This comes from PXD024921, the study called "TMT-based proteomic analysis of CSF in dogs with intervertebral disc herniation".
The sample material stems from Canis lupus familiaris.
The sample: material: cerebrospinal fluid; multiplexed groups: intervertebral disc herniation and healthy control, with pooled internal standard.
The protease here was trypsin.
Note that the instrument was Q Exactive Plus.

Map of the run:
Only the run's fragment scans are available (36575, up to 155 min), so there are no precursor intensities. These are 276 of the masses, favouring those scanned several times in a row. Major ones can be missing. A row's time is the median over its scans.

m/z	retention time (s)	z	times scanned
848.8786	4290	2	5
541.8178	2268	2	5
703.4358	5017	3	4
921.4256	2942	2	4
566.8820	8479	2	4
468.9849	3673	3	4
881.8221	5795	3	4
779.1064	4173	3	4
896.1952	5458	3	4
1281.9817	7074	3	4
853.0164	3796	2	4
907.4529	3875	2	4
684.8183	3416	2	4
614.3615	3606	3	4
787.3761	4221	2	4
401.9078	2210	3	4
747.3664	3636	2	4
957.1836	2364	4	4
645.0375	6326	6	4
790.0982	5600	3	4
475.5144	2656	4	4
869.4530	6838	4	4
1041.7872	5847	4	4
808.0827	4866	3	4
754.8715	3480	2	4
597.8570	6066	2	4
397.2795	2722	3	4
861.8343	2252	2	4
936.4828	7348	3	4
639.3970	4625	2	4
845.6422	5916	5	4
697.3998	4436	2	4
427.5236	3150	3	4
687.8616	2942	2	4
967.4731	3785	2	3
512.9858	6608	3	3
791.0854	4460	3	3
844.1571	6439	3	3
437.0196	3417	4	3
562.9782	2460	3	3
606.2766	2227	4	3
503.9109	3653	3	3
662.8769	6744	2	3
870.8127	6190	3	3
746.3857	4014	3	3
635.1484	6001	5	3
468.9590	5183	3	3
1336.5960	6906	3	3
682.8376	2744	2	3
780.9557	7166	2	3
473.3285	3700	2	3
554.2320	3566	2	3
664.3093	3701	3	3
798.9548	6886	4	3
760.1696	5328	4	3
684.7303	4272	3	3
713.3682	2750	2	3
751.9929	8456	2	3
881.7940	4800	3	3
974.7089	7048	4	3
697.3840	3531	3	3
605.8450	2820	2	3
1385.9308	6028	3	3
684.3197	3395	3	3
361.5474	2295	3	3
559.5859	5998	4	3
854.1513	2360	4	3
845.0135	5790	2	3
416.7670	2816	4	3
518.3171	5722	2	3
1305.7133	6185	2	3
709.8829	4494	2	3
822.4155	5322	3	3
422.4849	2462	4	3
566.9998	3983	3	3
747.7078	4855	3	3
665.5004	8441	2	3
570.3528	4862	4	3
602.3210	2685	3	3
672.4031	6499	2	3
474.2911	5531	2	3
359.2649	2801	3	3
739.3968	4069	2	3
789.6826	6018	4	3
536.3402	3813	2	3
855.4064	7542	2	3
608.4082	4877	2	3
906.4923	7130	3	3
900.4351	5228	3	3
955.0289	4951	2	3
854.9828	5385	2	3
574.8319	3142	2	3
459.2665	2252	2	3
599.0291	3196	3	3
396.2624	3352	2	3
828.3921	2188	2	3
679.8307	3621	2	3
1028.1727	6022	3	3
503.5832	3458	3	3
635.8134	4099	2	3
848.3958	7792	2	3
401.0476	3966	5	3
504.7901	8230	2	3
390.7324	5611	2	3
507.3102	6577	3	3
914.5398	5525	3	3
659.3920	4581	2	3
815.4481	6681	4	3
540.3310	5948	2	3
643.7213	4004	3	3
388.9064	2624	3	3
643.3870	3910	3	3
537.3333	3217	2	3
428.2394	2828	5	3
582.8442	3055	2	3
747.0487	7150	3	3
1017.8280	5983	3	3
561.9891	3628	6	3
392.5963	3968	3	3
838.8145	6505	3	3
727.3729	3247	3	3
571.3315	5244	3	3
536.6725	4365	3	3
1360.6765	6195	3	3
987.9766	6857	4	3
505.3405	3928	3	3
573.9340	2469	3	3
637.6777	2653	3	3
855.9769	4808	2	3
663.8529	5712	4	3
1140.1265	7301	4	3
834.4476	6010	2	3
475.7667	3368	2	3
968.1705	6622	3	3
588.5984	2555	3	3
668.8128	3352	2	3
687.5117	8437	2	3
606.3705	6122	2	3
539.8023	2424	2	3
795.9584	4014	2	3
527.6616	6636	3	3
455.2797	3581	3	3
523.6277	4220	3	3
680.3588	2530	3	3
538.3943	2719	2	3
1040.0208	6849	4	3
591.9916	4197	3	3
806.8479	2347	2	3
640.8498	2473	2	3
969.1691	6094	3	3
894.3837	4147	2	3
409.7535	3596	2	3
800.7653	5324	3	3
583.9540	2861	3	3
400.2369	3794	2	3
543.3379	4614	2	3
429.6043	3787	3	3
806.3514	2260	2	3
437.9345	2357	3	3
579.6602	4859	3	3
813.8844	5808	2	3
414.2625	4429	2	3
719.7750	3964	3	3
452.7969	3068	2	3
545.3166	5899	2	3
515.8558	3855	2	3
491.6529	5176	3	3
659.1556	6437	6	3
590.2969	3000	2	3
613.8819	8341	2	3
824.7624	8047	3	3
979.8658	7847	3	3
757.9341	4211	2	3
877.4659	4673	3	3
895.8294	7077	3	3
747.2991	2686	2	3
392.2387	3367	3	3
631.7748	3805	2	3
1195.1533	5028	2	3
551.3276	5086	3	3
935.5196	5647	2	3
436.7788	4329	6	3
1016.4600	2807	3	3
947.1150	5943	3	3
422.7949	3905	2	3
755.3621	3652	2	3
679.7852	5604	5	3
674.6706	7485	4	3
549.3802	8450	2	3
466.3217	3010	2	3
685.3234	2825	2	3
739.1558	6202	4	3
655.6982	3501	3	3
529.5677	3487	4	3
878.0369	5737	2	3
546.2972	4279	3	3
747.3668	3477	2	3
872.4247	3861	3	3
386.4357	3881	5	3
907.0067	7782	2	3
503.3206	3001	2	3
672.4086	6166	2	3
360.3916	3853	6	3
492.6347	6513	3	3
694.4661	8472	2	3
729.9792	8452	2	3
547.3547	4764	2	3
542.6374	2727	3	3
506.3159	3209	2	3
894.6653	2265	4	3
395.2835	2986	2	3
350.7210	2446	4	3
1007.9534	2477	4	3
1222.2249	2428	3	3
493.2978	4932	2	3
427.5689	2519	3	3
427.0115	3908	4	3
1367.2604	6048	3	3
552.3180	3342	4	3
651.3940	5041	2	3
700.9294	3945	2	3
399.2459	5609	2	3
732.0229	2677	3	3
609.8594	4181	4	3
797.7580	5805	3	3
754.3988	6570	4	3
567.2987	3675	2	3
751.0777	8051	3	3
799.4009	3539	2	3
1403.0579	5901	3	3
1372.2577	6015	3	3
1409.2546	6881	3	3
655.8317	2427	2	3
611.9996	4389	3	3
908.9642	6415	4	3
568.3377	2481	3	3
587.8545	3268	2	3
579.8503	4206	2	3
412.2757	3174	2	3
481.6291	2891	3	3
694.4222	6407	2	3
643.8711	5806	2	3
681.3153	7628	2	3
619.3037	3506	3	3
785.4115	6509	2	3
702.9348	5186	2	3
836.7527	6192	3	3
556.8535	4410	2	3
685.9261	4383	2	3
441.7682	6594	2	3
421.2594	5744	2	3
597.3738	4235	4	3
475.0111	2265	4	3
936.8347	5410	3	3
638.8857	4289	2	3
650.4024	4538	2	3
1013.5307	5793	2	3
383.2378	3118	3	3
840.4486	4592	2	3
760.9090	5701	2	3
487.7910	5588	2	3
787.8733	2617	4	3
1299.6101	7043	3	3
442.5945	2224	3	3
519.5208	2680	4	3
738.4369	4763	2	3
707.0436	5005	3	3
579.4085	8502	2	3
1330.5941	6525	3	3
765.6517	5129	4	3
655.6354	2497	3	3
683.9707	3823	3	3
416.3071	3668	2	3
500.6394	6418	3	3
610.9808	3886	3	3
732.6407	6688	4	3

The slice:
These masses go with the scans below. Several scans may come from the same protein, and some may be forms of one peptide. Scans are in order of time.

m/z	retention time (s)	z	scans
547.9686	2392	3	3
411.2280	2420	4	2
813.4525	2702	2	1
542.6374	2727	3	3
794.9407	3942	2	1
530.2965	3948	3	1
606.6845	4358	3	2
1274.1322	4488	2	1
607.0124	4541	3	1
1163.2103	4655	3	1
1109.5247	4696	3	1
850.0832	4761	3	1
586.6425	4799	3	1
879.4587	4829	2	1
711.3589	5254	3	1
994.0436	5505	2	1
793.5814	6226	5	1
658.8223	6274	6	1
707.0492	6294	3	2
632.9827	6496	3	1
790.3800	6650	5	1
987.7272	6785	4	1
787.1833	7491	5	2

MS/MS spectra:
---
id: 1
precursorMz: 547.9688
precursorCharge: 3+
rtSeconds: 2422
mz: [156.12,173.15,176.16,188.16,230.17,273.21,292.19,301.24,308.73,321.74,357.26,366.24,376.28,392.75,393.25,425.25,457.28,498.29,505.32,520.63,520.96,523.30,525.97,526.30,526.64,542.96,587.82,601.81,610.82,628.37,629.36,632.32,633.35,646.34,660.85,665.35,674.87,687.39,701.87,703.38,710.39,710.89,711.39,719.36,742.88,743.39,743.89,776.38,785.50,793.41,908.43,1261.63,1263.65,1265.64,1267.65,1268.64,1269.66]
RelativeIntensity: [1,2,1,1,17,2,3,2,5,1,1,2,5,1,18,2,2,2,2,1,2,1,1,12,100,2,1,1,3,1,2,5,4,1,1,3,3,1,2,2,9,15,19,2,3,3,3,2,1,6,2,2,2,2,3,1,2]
Match: (tmt)-M(ox)K(tmt)DQC(cam)EK(tmt) (high, 90%)
From: Clusterin (CLU, P25473)
Marked peaks:
- y1, 376.28
- y2, 505.32
- y3, 665.35
- y4, 793.41
- y5, 908.43
- y6^2+, 633.35
- b3^2+, 425.25
- y4-17, 776.38
- prec-64^3+, 526.64
- tag ion, 230.17

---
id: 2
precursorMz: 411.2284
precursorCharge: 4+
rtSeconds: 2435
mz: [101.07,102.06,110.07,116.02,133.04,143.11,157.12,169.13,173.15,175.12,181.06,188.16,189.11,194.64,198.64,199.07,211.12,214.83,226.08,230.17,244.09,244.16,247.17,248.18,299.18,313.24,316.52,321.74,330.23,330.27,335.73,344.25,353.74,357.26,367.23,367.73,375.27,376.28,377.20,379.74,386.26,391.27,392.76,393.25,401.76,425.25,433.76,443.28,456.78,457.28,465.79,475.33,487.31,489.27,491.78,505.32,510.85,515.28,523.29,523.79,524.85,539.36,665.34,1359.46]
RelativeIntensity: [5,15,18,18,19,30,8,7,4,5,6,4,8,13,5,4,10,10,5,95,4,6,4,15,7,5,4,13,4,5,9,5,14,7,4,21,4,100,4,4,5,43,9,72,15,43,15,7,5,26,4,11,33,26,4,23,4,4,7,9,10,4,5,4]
Same neutral mass as scan 1, at another charge and at about the same time. Shared peaks include scan 1's b3^2+, y1, y2 and y3.
Match: (tmt)-M(ox)K(tmt)DQC(cam)EK(tmt) (very high, 99%)
From: Clusterin (CLU, P25473)
Marked peaks:
- y1, 376.28
- y2, 505.32
- y3, 665.34
- b1, 377.20
- b2^2+, 367.73
- b3^2+, 425.25
- b4^2+, 489.27
- y2-18, 487.31
- y2-18^2+, 244.16
- imm(Q), 101.07
- imm(E), 102.06
- imm(C(cam)), 133.04
- tag ion, 230.17

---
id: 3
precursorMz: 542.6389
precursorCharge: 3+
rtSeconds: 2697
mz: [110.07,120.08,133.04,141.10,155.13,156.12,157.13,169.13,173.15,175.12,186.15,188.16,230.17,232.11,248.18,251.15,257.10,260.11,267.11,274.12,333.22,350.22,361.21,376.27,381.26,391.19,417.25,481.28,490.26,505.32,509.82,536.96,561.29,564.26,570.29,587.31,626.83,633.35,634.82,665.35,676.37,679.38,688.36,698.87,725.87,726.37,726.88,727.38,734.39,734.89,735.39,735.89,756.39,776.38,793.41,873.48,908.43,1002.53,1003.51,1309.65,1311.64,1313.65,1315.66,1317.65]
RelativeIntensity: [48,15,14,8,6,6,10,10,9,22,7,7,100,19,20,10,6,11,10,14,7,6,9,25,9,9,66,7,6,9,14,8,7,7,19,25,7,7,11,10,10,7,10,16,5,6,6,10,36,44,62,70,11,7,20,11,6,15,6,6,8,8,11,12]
Relative to scan 2, this peptide measures about 15.99 Da lighter. Recurring here: that scan's y1, y2 and y3. Shifted by that mass, divided by the ion's charge: scan 2's b1 to 361.21, b3^2+ to 417.25, b4^2+ to 481.28.
Match: (tmt)-MK(tmt)DQC(cam)EK(tmt) (very high, 99%)
From: Clusterin (CLU, P25473)
Marked peaks:
- y1, 376.27
- y2, 505.32
- y3, 665.35
- y4, 793.41
- y5, 908.43
- y6^2+, 633.35
- b1, 361.21
- b3^2+, 417.25
- b4^2+, 481.28
- y4-17, 776.38
- a1, 333.22
- prec-17^3+, 536.96
- imm(C(cam)), 133.04
- tag ion, 230.17

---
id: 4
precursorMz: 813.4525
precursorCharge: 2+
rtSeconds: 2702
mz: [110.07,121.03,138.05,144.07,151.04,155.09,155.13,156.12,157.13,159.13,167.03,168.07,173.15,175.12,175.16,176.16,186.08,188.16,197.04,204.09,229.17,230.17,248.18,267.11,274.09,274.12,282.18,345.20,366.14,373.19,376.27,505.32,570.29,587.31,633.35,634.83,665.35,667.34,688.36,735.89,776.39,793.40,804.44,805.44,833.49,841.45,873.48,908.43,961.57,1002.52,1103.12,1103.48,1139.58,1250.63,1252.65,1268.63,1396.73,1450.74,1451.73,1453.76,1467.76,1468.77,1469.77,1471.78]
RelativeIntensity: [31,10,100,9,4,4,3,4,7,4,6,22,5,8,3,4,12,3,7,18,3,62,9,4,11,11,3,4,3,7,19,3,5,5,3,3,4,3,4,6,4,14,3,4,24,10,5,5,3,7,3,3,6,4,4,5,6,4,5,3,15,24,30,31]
The same neutral mass as scan 3, at another charge and at about the same time. Recurring here: that scan's y1, y2, y3, y4, y5 and y6^2+.
Match: (tmt)-MK(tmt)DQC(cam)EK(tmt) (high, 90%)
From: Clusterin (CLU, P25473)
Marked peaks:
- y1, 376.27
- y2, 505.32
- y3, 665.35
- y4, 793.40
- y5, 908.43
- y6^2+, 633.35
- b3, 833.49
- b6, 1250.63
- prec-18^2+, 804.44
- tag ion, 230.17

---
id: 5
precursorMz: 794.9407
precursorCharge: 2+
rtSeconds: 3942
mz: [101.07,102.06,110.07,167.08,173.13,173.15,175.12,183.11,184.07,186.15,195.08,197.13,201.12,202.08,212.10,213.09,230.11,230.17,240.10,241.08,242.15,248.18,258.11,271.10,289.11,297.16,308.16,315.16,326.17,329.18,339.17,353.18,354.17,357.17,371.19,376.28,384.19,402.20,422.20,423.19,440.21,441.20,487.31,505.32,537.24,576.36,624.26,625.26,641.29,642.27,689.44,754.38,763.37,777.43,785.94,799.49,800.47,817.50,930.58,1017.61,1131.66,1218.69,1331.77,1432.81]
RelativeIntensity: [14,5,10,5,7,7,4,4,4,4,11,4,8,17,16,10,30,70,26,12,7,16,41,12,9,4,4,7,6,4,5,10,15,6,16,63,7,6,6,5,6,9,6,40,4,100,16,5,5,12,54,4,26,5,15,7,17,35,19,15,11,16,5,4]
Match: QELSNSLQIAEK(tmt) (very high, 99%)
From: Clusterin (CLU, P25473)
Marked peaks:
- y1, 376.28
- y2, 505.32
- y3, 576.36
- y4, 689.44
- y5, 817.50
- y6, 930.58
- y7, 1017.61
- y8, 1131.66
- y9, 1218.69
- y10, 1331.77
- b2, 258.11
- b3, 371.19
- y2-18, 487.31
- y5-18, 799.49
- y5-17, 800.47
- b2-18, 240.10
- b2-17, 241.08
- b3-18, 353.18
- b3-17, 354.17
- b4-18, 440.21
- b4-17, 441.20
- b6-18, 641.29
- b6-17, 642.27
- b7-18, 754.38
- a1, 101.07
- a2, 230.11
- prec-18^2+, 785.94
- internal LS-28, 173.13
- internal LS-18, 183.11
- internal SN-18, 184.07
- internal LS, 201.12
- internal SN, 202.08
- internal LQ, 242.15
- internal SNS-18, 271.10
- internal SNS, 289.11
- internal LSN-18, 297.16
- internal LSN, 315.16
- internal SLQ, 329.18
- internal LSNS, 402.20
- imm(E), 102.06
- tag ion, 230.17

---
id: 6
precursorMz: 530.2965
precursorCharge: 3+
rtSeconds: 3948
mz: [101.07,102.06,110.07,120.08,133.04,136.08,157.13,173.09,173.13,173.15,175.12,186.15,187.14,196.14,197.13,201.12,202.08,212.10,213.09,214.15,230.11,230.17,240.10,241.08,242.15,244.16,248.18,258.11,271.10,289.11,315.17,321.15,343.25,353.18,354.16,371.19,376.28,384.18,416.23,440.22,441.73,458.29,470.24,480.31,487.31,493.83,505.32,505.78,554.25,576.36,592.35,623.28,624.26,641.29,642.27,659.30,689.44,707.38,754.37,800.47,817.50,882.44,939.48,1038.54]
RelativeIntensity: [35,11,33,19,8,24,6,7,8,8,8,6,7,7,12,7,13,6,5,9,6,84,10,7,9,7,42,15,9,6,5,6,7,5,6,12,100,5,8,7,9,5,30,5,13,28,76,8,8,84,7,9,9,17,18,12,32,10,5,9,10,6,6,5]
Same neutral mass as scan 5, at another charge and at about the same time. Recurring here: scan 5's b2, b3, y1, y2, y3, y4 and y5.
Match: QELSNSLQIAEK(tmt) (very high, 99%)
From: Clusterin (CLU, P25473)
Marked peaks:
- y1, 376.28
- y2, 505.32
- y3, 576.36
- y4, 689.44
- y5, 817.50
- b2, 258.11
- b3, 371.19
- b6, 659.30
- y2-18, 487.31
- y2-18^2+, 244.16
- y5-17, 800.47
- b2-18, 240.10
- b2-17, 241.08
- b3-18, 353.18
- b3-17, 354.16
- b4-18, 440.22
- b5-18, 554.25
- b6-18, 641.29
- b6-17, 642.27
- b7-18, 754.37
- b8-18, 882.44
- a1, 101.07
- a2, 230.11
- internal LS-28, 173.13
- internal LS, 201.12
- internal SN, 202.08
- internal LQ-28, 214.15
- internal LQ, 242.15
- internal SNS-18, 271.10
- internal SNS, 289.11
- internal LSN, 315.17
- imm(E), 102.06
- tag ion, 230.17

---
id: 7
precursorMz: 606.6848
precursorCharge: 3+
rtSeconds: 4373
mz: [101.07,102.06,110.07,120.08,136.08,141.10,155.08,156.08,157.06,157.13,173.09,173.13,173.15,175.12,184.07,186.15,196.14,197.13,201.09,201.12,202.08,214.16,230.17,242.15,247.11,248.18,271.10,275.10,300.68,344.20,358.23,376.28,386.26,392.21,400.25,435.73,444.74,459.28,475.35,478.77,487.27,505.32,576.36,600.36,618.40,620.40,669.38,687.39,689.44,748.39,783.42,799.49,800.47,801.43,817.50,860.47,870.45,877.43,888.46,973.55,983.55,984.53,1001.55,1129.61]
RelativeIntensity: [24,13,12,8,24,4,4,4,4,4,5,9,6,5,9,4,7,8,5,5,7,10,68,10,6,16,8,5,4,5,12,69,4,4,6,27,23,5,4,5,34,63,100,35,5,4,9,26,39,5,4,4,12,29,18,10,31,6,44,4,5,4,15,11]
Compared with scan 6, the neutral mass is about 229.16 Da heavier. The peaks in common include scan 6's y1, y2, y3, y4 and y5. Moved by the same mass: scan 6's b2 to 487.27, b3 to 600.36, b6 to 888.46.
Match: (tmt)-QELSNSLQIAEK(tmt) (very high, 99%)
From: Clusterin (CLU, P25473)
Marked peaks:
- y1, 376.28
- y2, 505.32
- y3, 576.36
- y4, 689.44
- y5, 817.50
- b1, 358.23
- b2, 487.27
- b3, 600.36
- b4, 687.39
- b5, 801.43
- b6, 888.46
- b7, 1001.55
- b8, 1129.61
- y5-18, 799.49
- y5-17, 800.47
- y5-18^2+, 400.25
- b4-18, 669.38
- b5-18, 783.42
- b6-18, 870.45
- b7-18, 983.55
- a2, 459.28
- a6, 860.47
- a7, 973.55
- internal AE-28, 173.09
- internal LS-28, 173.13
- internal SN-18, 184.07
- internal AE, 201.09
- internal LS, 201.12
- internal SN, 202.08
- internal LQ-28, 214.16
- internal LQ, 242.15
- imm(Q), 101.07
- imm(E), 102.06
- tag ion, 230.17

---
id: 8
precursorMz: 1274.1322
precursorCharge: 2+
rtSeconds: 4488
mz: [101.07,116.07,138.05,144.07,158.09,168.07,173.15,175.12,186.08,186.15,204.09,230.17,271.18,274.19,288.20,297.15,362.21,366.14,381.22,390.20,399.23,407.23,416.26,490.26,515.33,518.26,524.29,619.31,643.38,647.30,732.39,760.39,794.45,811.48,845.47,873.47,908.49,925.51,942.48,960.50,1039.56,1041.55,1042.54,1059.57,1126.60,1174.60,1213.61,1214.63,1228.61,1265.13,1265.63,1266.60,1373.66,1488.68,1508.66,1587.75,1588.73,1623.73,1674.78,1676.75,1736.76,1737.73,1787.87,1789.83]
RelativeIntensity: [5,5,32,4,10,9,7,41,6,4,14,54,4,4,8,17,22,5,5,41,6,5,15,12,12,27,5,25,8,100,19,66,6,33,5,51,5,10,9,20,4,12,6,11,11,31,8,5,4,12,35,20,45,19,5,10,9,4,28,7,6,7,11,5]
Match: (tmt)-C(cam)QEILSVDC(cam)SSNNPAQVQLR (very high, 99%)
From: Clusterin (CLU, P25473)
Marked peaks:
- y1, 175.12
- y2, 288.20
- y3, 416.26
- y4, 515.33
- y5, 643.38
- y7, 811.48
- y8, 925.51
- y9, 1039.56
- y10, 1126.60
- y12, 1373.66
- y13, 1488.68
- y14, 1587.75
- y15, 1674.78
- y16, 1787.87
- b1, 390.20
- b2, 518.26
- b3, 647.30
- b4, 760.39
- b5, 873.47
- b6, 960.50
- b7, 1059.57
- b8, 1174.60
- y1-17, 158.09
- y2-17, 271.18
- y3-17, 399.23
- y7-17, 794.45
- y8-17, 908.49
- b7-18, 1041.55
- b7-17, 1042.54
- a1, 362.21
- a2, 490.26
- a3, 619.31
- a4, 732.39
- internal PAQ, 297.15
- imm(Q), 101.07
- tag ion, 230.17

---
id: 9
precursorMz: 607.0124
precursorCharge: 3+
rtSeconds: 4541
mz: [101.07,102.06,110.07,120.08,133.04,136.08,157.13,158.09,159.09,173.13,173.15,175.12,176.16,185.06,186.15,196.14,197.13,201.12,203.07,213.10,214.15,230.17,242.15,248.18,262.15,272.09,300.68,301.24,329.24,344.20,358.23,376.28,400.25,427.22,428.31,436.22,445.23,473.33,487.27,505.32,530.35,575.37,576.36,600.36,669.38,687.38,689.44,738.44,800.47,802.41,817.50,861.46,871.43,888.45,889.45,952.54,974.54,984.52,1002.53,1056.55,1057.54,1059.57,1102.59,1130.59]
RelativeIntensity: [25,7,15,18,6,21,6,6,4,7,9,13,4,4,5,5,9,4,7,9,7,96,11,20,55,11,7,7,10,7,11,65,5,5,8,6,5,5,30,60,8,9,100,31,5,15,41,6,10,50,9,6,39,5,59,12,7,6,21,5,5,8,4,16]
Relative to scan 7, this peptide measures about 0.98 Da heavier. The peaks in common include scan 7's b2, b3, b4, y1, y2, y3, y4 and y5. Shifted by that mass: scan 7's b5 to 802.41, b6 to 889.45, b7 to 1002.53, b8 to 1130.59.
Match: (tmt)-QELSN(deam)SLQIAEK(tmt) (very high, 99%)
From: Clusterin (CLU, P25473)
Marked peaks:
- y1, 376.28
- y2, 505.32
- y3, 576.36
- y4, 689.44
- y5, 817.50
- b1, 358.23
- b2, 487.27
- b3, 600.36
- b4, 687.38
- b5, 802.41
- b6, 889.45
- b7, 1002.53
- b8, 1130.59
- y5-17, 800.47
- y5-18^2+, 400.25
- b4-18, 669.38
- b6-18, 871.43
- b7-18, 984.52
- a6, 861.46
- a7, 974.54
- a8, 1102.59
- internal LS-28, 173.13
- internal SN(deam)-18, 185.06
- internal LS, 201.12
- internal SN(deam), 203.07
- internal LQ-28, 214.15
- internal LQ, 242.15
- imm(Q), 101.07
- imm(E), 102.06
- tag ion, 230.17

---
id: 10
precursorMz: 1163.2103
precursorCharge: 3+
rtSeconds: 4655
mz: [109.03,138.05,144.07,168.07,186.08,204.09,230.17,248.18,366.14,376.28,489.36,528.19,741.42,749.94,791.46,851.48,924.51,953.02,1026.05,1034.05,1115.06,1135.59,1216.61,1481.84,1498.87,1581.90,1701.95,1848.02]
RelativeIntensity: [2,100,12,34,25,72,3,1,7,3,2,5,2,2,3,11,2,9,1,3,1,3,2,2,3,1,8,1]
Match: (tmt)-MFNTSSLLK(tmt), glycosylated (about 1988 Da of glycan, composition uncertain), taking the precursor as the M+1 isotope peak (high, 90%)
From: Clusterin (CLU, P25473)
Marked peaks:
- y1, 376.28
- y2, 489.36
- HexNAc fragment oxonium, 138.05
- HexNAc fragment oxonium, 144.07
- HexNAc-2H2O oxonium, 168.07
- HexNAc-H2O oxonium, 186.08
- HexNAc oxonium, 204.09
- HexHexNAc oxonium, 366.14
- Hex2HexNAc oxonium, 528.19
- Y0^2+, 749.94
- Y1^2+, 851.48
- Y2^2+, 953.02
- Y3^2+, 1034.05
- Y4^2+, 1115.06
- Y0, 1498.87
- Y1, 1701.95
- tag ion, 230.17

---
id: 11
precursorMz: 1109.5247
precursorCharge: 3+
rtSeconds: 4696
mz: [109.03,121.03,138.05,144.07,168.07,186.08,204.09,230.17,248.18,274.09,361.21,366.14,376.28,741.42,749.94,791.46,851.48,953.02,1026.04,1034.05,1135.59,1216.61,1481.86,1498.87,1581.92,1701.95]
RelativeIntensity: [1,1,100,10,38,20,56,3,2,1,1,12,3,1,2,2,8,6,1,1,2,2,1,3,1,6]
Match: (tmt)-MFN(HexNAc5Hex5)TSSLLK(tmt) at M+2 (high, 90%)
From: Clusterin (CLU, P25473)
Marked peaks:
- y1, 376.28
- b1, 361.21
- HexNAc fragment oxonium, 138.05
- HexNAc fragment oxonium, 144.07
- HexNAc-2H2O oxonium, 168.07
- HexNAc-H2O oxonium, 186.08
- HexNAc oxonium, 204.09
- HexHexNAc oxonium, 366.14
- Y0^2+, 749.94
- Y1^2+, 851.48
- Y2^2+, 953.02
- Y3^2+, 1034.05
- Y0, 1498.87
- Y1, 1701.95
- tag ion, 230.17

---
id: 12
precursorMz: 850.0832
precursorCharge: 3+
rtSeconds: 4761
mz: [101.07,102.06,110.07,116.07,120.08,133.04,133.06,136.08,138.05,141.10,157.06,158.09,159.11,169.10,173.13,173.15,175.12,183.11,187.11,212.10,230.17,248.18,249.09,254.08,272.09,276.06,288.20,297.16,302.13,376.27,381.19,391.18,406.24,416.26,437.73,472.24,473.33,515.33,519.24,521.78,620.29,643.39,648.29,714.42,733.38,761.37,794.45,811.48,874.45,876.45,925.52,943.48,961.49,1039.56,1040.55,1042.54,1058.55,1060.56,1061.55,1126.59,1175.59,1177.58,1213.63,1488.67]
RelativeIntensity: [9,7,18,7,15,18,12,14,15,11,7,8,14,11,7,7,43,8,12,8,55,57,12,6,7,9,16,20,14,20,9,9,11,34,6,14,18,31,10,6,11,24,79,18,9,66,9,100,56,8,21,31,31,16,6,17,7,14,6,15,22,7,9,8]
Relative to scan 8, the neutral mass is about 0.98 Da heavier. Recurring here: scan 8's y3, y4, y5, y7, y8, y9, y10 and y13. Moved by the same mass: scan 8's b2 to 519.24, b3 to 648.29, b4 to 761.37, b5 to 874.45, b6 to 961.49.
Match: (tmt)-C(cam)Q(deam)EILSVDC(cam)SSNNPAQVQLR (very high, 99%)
From: Clusterin (CLU, P25473)
Marked peaks:
- y1, 175.12
- y2, 288.20
- y3, 416.26
- y4, 515.33
- y5, 643.39
- y6, 714.42
- y7, 811.48
- y7^2+, 406.24
- y8, 925.52
- y9, 1039.56
- y10, 1126.59
- y11, 1213.63
- y13, 1488.67
- b2, 519.24
- b3, 648.29
- b4, 761.37
- b5, 874.45
- b6, 961.49
- b7, 1060.56
- b8, 1175.59
- y1-17, 158.09
- y7-17, 794.45
- b6-18, 943.48
- b7-18, 1042.54
- a3, 620.29
- a4, 733.38
- internal PA-28, 141.10
- internal SV-28, 159.11
- internal PA, 169.10
- internal SV, 187.11
- internal NP, 212.10
- internal DC(cam), 276.06
- internal PAQ, 297.16
- internal SVD, 302.13
- imm(Q), 101.07
- imm(E), 102.06
- imm(C(cam)), 133.04
- tag ion, 230.17

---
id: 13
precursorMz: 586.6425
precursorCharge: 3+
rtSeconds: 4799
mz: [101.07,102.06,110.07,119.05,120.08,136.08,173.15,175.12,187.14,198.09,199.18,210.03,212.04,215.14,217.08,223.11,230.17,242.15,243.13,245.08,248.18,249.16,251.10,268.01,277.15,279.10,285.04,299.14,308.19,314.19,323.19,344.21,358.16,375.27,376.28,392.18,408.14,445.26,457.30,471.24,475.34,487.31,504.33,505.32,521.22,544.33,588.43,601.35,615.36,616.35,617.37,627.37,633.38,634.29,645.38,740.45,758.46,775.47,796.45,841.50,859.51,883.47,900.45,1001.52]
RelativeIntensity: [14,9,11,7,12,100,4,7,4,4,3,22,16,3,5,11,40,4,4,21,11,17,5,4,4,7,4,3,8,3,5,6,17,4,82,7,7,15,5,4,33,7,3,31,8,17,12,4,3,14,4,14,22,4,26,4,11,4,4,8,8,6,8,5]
Match: LYDELLQSYQEK(tmt) (very high, 99%)
From: Clusterin (CLU, P25473)
Marked peaks:
- y1, 376.28
- y2, 505.32
- y3, 633.38
- y4, 796.45
- y5, 883.47
- b2, 277.15
- b3, 392.18
- b4, 521.22
- y2-18, 487.31
- y3-17, 616.35
- y3-18^2+, 308.19
- a2, 249.16
- internal EL-28, 215.14
- internal DE-28, 217.08
- internal SY-28, 223.11
- internal LQ, 242.15
- internal EL, 243.13
- internal DE, 245.08
- internal SY, 251.10
- internal YD, 279.10
- internal DEL, 358.16
- internal YDE, 408.14
- internal DELL, 471.24
- imm(Q), 101.07
- imm(E), 102.06
- imm(Y), 136.08
- tag ion, 230.17

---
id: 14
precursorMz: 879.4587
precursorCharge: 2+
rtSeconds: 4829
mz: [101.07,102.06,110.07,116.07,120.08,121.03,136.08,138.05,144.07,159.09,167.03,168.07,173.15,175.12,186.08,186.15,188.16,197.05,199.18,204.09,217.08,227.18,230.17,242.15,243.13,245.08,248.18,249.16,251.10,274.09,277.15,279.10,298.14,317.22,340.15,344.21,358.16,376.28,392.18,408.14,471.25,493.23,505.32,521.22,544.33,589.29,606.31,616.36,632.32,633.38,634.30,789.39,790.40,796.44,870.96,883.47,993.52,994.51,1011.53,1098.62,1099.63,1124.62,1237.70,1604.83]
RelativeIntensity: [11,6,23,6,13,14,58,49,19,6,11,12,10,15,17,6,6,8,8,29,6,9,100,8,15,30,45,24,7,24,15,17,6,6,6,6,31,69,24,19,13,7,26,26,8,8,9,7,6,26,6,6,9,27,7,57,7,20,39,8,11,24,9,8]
The same neutral mass as scan 13, at another charge. Recurring here: scan 13's b2, b3, b4, y1, y2, y3, y4 and y5.
Match: LYDELLQSYQEK(tmt) (very high, 99%)
From: Clusterin (CLU, P25473)
Marked peaks:
- y1, 376.28
- y2, 505.32
- y3, 633.38
- y4, 796.44
- y5, 883.47
- y6, 1011.53
- y7, 1124.62
- y8, 1237.70
- b2, 277.15
- b3, 392.18
- b4, 521.22
- y3-17, 616.36
- y6-18, 993.52
- y6-17, 994.51
- a2, 249.16
- a4, 493.23
- internal LL-28, 199.18
- internal DE-28, 217.08
- internal LL, 227.18
- internal LQ, 242.15
- internal EL, 243.13
- internal DE, 245.08
- internal SY, 251.10
- internal YD, 279.10
- internal DEL-18, 340.15
- internal DEL, 358.16
- internal YDE, 408.14
- internal DELL, 471.25
- imm(Q), 101.07
- imm(E), 102.06
- imm(Y), 136.08
- tag ion, 230.17

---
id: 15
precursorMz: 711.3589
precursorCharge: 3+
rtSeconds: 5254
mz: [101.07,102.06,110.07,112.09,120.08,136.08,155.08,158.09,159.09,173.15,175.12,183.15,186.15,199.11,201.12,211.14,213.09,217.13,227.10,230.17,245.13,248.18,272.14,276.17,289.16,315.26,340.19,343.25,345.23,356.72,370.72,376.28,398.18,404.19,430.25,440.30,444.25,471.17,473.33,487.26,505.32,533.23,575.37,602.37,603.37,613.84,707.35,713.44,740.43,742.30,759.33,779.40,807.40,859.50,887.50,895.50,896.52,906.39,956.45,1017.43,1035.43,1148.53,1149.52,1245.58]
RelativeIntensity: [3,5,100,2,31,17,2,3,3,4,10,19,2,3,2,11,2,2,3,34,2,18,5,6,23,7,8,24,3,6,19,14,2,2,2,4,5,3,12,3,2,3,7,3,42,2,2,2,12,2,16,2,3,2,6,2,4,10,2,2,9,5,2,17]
Match: (tmt)-IPYHFPIEFPEEDNR (very high, 99%)
From: Clusterin (CLU, P25473)
Marked peaks:
- y1, 175.12
- y2, 289.16
- y3, 404.19
- y4, 533.23
- y6, 759.33
- y7, 906.39
- y8, 1035.43
- y9, 1148.53
- y10, 1245.58
- b1, 343.25
- b2, 440.30
- b3, 603.37
- b4, 740.43
- b4^2+, 370.72
- b5, 887.50
- b5^2+, 444.25
- b8^2+, 613.84
- y1-17, 158.09
- y2-17, 272.14
- y6-17, 742.30
- y8-18, 1017.43
- a1, 315.26
- a3, 575.37
- a5, 859.50
- internal PI-28, 183.15
- internal PE-28, 199.11
- internal PI, 211.14
- internal FP-28, 217.13
- internal PE, 227.10
- internal FP, 245.13
- internal PIE, 340.19
- internal PYH, 398.18
- internal PEED, 471.17
- internal FPIE, 487.26
- imm(E), 102.06
- imm(H), 110.07
- imm(R-17), 112.09
- imm(F), 120.08
- imm(Y), 136.08
- tag ion, 230.17

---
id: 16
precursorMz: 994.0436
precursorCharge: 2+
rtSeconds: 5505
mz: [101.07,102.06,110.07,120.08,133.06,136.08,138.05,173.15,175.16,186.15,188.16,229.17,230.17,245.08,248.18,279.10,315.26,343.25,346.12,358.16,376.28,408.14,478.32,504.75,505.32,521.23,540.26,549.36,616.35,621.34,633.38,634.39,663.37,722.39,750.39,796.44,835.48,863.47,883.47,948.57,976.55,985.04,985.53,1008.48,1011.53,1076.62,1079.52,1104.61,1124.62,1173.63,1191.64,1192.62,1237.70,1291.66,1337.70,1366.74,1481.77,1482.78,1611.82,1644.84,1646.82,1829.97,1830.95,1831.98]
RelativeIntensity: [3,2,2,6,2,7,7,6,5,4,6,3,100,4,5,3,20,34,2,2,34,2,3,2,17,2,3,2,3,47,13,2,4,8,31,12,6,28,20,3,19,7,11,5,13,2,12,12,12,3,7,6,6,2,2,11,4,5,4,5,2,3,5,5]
Relative to scan 13, the neutral mass is about 229.17 Da heavier. Shared peaks include that scan's y1, y2, y3, y4 and y5. Shifted by that mass: that scan's b3 to 621.34, b4 to 750.39.
Match: (tmt)-LYDELLQSYQEK(tmt) (very high, 99%)
From: Clusterin (CLU, P25473)
Marked peaks:
- y1, 376.28
- y2, 505.32
- y3, 633.38
- y4, 796.44
- y5, 883.47
- y6, 1011.53
- y7, 1124.62
- y8, 1237.70
- y9, 1366.74
- y10, 1481.77
- y11, 1644.84
- b1, 343.25
- b3, 621.34
- b4, 750.39
- b5, 863.47
- b6, 976.55
- b7, 1104.61
- b8, 1191.64
- b10, 1482.78
- b11, 1611.82
- y3-17, 616.35
- b8-18, 1173.63
- a1, 315.26
- a2, 478.32
- a4, 722.39
- a5, 835.48
- a7, 1076.62
- prec-18^2+, 985.04
- prec-17^2+, 985.53
- internal DE, 245.08
- internal YD, 279.10
- internal DEL, 358.16
- internal YDE, 408.14
- internal YDEL, 521.23
- imm(Q), 101.07
- imm(E), 102.06
- imm(Y), 136.08
- tag ion, 230.17

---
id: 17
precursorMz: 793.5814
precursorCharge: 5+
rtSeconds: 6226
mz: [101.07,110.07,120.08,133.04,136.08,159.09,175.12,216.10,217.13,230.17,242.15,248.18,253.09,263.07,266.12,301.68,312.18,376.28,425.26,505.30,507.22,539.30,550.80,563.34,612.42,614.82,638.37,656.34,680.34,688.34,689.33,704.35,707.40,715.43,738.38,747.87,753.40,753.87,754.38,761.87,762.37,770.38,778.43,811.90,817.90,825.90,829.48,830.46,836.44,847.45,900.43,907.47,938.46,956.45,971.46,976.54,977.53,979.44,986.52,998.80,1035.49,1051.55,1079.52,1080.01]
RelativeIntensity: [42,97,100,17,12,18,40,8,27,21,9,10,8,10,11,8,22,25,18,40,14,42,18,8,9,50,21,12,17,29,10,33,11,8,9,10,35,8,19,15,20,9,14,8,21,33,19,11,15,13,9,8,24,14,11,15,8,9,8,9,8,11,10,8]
Match: (tmt)-FQPLNFHDM(ox)FQPFFDMIHQAQQAM(ox)DVNLHR (moderate, 70%); (tmt)-FQPLNFHDMFQPFFDM(ox)IHQAQQAM(ox)DVNLHR (very low, 20%)
From: Clusterin (CLU, P25473)
Marked peaks (top candidate):
- y1, 175.12
- y2, 312.18
- y3, 425.26
- y4, 539.30
- y5, 638.37
- y6, 753.40
- y7, 900.43
- y17^2+, 1035.49
- b2, 505.30
- b4, 715.43
- b5, 829.48
- b6, 976.54
- b8^2+, 614.82
- b9^2+, 688.34
- b10^2+, 761.87
- b11^2+, 825.90
- y7-64, 836.44
- internal HD, 253.09
- internal DM(ox), 263.07
- internal HQ, 266.12
- internal PFFD, 507.22
- imm(Q), 101.07
- imm(H), 110.07
- imm(F), 120.08
- tag ion, 230.17
- b10^2+ isotope, 762.37

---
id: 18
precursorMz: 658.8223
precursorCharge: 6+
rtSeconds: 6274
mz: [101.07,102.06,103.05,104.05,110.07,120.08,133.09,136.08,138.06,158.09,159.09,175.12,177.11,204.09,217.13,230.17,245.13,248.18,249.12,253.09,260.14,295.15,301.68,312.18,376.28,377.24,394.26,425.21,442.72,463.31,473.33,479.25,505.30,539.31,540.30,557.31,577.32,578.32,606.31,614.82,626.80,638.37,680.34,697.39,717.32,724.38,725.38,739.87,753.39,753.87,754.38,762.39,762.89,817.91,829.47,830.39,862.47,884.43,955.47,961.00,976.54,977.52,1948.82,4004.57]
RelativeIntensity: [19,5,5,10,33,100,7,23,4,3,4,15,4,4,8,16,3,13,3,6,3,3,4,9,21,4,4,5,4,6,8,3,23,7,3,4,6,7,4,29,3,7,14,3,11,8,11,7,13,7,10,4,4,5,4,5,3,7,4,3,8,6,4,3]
Match: (tmt)-FQPLNFHDMFQPFFDM(ox)IHQAQQAMDVNLHR (very high, 98%)
From: Clusterin (CLU, P25473)
Marked peaks:
- y1, 175.12
- y2, 312.18
- y4, 539.31
- y5, 638.37
- y6, 753.39
- y7, 884.43
- y7^2+, 442.72
- y8, 955.47
- y10^2+, 606.31
- b1, 377.24
- b2, 505.30
- b5, 829.47
- b6, 976.54
- b7^2+, 557.31
- b8^2+, 614.82
- b9^2+, 680.34
- b10^2+, 753.87
- b11^2+, 817.91
- y1-17, 158.09
- y2-17, 295.15
- internal PF-28, 217.13
- internal PF, 245.13
- internal HD, 253.09
- imm(Q), 101.07
- imm(M), 104.05
- imm(H), 110.07
- imm(F), 120.08
- tag ion, 230.17

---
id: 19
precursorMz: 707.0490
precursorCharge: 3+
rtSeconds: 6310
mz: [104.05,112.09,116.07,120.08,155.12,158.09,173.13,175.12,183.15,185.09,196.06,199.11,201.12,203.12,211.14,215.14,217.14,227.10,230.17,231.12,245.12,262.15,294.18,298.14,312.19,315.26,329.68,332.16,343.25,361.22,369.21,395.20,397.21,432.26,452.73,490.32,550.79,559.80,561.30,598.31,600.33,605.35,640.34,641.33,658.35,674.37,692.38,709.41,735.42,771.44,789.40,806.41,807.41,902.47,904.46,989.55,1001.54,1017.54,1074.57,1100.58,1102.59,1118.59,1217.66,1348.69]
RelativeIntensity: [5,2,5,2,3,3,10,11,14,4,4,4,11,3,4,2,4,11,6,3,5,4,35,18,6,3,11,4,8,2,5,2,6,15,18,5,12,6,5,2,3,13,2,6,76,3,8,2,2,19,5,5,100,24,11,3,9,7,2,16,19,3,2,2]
Match: (tmt)-LFDSDPITVMIPEAVSR (very high, 99%)
From: Clusterin (CLU, P25473)
Marked peaks:
- y1, 175.12
- y2, 262.15
- y3, 361.22
- y4, 432.26
- y5, 561.30
- y6, 658.35
- y6^2+, 329.68
- y7, 771.44
- y8, 902.47
- y9, 1001.54
- y10, 1102.59
- b1, 343.25
- b2, 490.32
- b3, 605.35
- b4, 692.38
- b5, 807.41
- b6, 904.46
- b7, 1017.54
- b8, 1118.59
- b9, 1217.66
- y1-17, 158.09
- y2-17, 245.12
- y6-18, 640.34
- y6-17, 641.33
- y15-18^2+, 806.41
- b4-18, 674.37
- b5-18, 789.40
- b8-18, 1100.58
- a1, 315.26
- a7, 989.55
- internal TV-28, 173.13
- internal PI-28, 183.15
- internal PE-28, 199.11
- internal TV, 201.12
- internal VM-28, 203.12
- internal PI, 211.14
- internal IT, 215.14
- internal PE, 227.10
- internal VM, 231.12
- internal PIT-18, 294.18
- internal PEA, 298.14
- internal PIT, 312.19
- internal TVM, 332.16
- internal PEAV, 397.21
- imm(M), 104.05
- imm(R-17), 112.09
- imm(F), 120.08
- tag ion, 230.17

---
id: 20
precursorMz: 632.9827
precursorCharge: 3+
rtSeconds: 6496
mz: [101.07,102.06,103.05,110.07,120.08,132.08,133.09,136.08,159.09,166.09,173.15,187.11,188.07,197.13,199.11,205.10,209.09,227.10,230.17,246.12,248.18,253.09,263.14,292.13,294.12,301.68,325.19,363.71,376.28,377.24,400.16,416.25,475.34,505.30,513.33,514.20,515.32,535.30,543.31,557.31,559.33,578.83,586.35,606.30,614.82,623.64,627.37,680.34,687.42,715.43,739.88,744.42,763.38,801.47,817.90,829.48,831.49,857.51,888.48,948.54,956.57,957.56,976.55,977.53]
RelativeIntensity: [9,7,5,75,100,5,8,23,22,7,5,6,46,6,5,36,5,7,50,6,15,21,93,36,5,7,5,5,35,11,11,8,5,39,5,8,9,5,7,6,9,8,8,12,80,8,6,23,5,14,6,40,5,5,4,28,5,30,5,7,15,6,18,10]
Against scan 18, the neutral mass is about 2050.96 Da lighter. Recurring here: scan 18's b1, b2, b5, b6, b7^2+, b8^2+, b9^2+ and b11^2+.
Match: (tmt)-FQPLNFHDMFQPF (very high, 99%)
From: Clusterin (CLU, P25473)
Marked peaks:
- y1, 166.09
- y2, 263.14
- b1, 377.24
- b2, 505.30
- b4, 715.43
- b5, 829.48
- b6, 976.55
- b7^2+, 557.31
- b8^2+, 614.82
- b9^2+, 680.34
- b11^2+, 817.90
- b8-17^2+, 606.30
- a6, 948.54
- internal HD, 253.09
- internal PLN, 325.19
- internal FHD, 400.16
- internal NFHD, 514.20
- imm(Q), 101.07
- imm(H), 110.07
- imm(F), 120.08
- tag ion, 230.17

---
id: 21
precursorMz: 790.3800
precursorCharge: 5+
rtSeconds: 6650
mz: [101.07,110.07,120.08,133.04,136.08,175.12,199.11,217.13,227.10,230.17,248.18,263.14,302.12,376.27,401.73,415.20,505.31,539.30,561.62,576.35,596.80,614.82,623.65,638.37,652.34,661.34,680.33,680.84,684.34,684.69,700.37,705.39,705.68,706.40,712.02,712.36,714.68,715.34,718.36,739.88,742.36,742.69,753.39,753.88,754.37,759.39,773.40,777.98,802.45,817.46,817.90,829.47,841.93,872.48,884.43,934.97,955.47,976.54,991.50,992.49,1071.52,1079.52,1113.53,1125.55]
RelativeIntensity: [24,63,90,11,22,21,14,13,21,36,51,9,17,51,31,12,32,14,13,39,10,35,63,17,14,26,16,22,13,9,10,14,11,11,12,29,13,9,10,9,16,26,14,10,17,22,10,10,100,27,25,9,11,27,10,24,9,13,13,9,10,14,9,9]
Same neutral mass as scan 18, in a different charge state, but 6 min later. Shared peaks include that scan's b10^2+, b11^2+, y1, y4, y5, y6, y7 and y8.
Match: (tmt)-FQPLNFHDMFQPFFDM(ox)IHQAQQAMDVNLHR (high, 85%)
From: Clusterin (CLU, P25473)
Marked peaks:
- y1, 175.12
- y4, 539.30
- y5, 638.37
- y6, 753.39
- y7, 884.43
- y8, 955.47
- b5, 829.47
- b6, 976.54
- b8^2+, 614.82
- b9^2+, 680.33
- b10^2+, 753.88
- b11^2+, 817.90
- imm(Q), 101.07
- imm(H), 110.07
- imm(F), 120.08
- tag ion, 230.17
- b9^2+ isotope, 680.84
- b10^2+ isotope, 754.37

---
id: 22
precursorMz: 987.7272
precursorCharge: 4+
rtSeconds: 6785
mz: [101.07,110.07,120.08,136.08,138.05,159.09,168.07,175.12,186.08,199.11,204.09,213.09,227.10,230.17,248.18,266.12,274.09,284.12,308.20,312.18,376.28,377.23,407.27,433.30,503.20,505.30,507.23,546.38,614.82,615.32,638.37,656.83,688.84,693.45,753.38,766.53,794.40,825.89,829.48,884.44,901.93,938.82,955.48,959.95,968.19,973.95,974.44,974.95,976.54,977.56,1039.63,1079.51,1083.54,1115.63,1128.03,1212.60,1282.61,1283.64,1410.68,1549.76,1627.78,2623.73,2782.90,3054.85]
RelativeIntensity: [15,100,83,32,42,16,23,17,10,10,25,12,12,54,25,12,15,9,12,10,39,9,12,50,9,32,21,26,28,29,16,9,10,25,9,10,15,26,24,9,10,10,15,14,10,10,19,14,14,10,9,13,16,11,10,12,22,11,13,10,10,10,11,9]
The same neutral mass as scan 18, at another charge, but 9 min later. A modification may sit on another residue here, which would move the fragments between the two sites. Recurring here: scan 18's b5, b6, b8^2+, y1, y2, y5, y7 and y8.
Match: (tmt)-FQPLNFHDM(ox)FQPFFDMIHQAQQAMDVNLHR (moderate, 80%); (tmt)-FQPLNFHDMFQPFFDM(ox)IHQAQQAMDVNLHR (very low, 10%)
From: Clusterin (CLU, P25473)
Marked peaks (top candidate):
- y1, 175.12
- y2, 312.18
- y5, 638.37
- y7, 884.44
- y8, 955.48
- y9, 1083.54
- y11, 1282.61
- y12, 1410.68
- b1, 377.23
- b2, 505.30
- b5, 829.48
- b6, 976.54
- b8^2+, 614.82
- b11^2+, 825.89
- internal PFFD, 507.23
- imm(Q), 101.07
- imm(H), 110.07
- imm(F), 120.08
- tag ion, 230.17
- b8^2+ isotope, 615.32

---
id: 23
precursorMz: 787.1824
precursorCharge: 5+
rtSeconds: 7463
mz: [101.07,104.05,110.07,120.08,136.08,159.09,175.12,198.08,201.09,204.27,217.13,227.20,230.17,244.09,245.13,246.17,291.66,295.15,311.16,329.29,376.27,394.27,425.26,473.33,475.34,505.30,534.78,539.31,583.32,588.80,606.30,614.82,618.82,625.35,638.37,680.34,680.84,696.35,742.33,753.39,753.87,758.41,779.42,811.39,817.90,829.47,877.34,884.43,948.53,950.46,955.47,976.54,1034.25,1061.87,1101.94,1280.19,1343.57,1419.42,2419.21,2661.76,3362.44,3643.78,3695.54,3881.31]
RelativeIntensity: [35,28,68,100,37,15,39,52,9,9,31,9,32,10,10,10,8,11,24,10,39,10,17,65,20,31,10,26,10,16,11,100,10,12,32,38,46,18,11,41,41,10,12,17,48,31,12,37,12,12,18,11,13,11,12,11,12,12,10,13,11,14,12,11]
Relative to scan 21, the neutral mass is about 15.99 Da lighter. Shared peaks include scan 21's b10^2+, b11^2+, y1, y4, y5, y6, y7 and y8.
Match: (tmt)-FQPLNFHDMFQPFFDMIHQAQQAMDVNLHR (very high, 99%)
From: Clusterin (CLU, P25473)
Marked peaks:
- y1, 175.12
- y3, 425.26
- y4, 539.31
- y5, 638.37
- y6, 753.39
- y7, 884.43
- y8, 955.47
- y10^2+, 606.30
- b2, 505.30
- b5, 829.47
- b6, 976.54
- b8^2+, 614.82
- b9^2+, 680.34
- b10^2+, 753.87
- b11^2+, 817.90
- b21^3+, 950.46
- y2-17, 295.15
- internal PF-28, 217.13
- internal PF, 245.13
- imm(Q), 101.07
- imm(M), 104.05
- imm(H), 110.07
- imm(F), 120.08
- tag ion, 230.17
- b9^2+ isotope, 680.84

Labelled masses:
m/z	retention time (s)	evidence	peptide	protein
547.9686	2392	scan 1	(tmt)-M(ox)K(tmt)DQC(cam)EK(tmt)	CLU
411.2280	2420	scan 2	(tmt)-M(ox)K(tmt)DQC(cam)EK(tmt)	CLU
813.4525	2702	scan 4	(tmt)-MK(tmt)DQC(cam)EK(tmt)	CLU
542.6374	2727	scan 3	(tmt)-MK(tmt)DQC(cam)EK(tmt)	CLU
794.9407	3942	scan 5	QELSNSLQIAEK(tmt)	CLU
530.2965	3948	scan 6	QELSNSLQIAEK(tmt)	CLU
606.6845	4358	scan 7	(tmt)-QELSNSLQIAEK(tmt)	CLU
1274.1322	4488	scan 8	(tmt)-C(cam)QEILSVDC(cam)SSNNPAQVQLR	CLU
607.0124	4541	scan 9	(tmt)-QELSN(deam)SLQIAEK(tmt)	CLU
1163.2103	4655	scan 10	(tmt)-MFNTSSLLK(tmt) plus an N-glycan near 1988 Da; its composition is open, taking the precursor as the M+1 isotope peak	CLU
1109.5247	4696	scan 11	(tmt)-MFN(HexNAc5Hex5)TSSLLK(tmt) at M+2	CLU
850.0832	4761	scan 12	(tmt)-C(cam)Q(deam)EILSVDC(cam)SSNNPAQVQLR	CLU
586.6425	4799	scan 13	LYDELLQSYQEK(tmt)	CLU
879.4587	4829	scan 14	LYDELLQSYQEK(tmt)	CLU
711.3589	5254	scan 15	(tmt)-IPYHFPIEFPEEDNR	CLU
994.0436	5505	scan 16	(tmt)-LYDELLQSYQEK(tmt)	CLU
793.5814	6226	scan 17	(tmt)-FQPLNFHDM(ox)FQPFFDMIHQAQQAM(ox)DVNLHR (site uncertain)	CLU
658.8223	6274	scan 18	(tmt)-FQPLNFHDMFQPFFDM(ox)IHQAQQAMDVNLHR	CLU
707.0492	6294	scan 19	(tmt)-LFDSDPITVMIPEAVSR	CLU
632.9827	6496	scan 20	(tmt)-FQPLNFHDMFQPF	CLU
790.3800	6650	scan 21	(tmt)-FQPLNFHDMFQPFFDM(ox)IHQAQQAMDVNLHR	CLU
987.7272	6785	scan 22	(tmt)-FQPLNFHDM(ox)FQPFFDMIHQAQQAMDVNLHR (site uncertain)	CLU
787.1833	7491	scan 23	(tmt)-FQPLNFHDMFQPFFDMIHQAQQAMDVNLHR	CLU

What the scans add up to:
- Scans 1, 2, 3, 4, 5, 6, 7, 8, 9, 10, 11, 12, 13, 14, 15, 16, 17, 18, 19, 20, 21, 22 and 23: 9 peptides of Clusterin (CLU, P25473). These scans cover residues 234-278, 294-332, 336-356 and 405-421 of its 445 residues.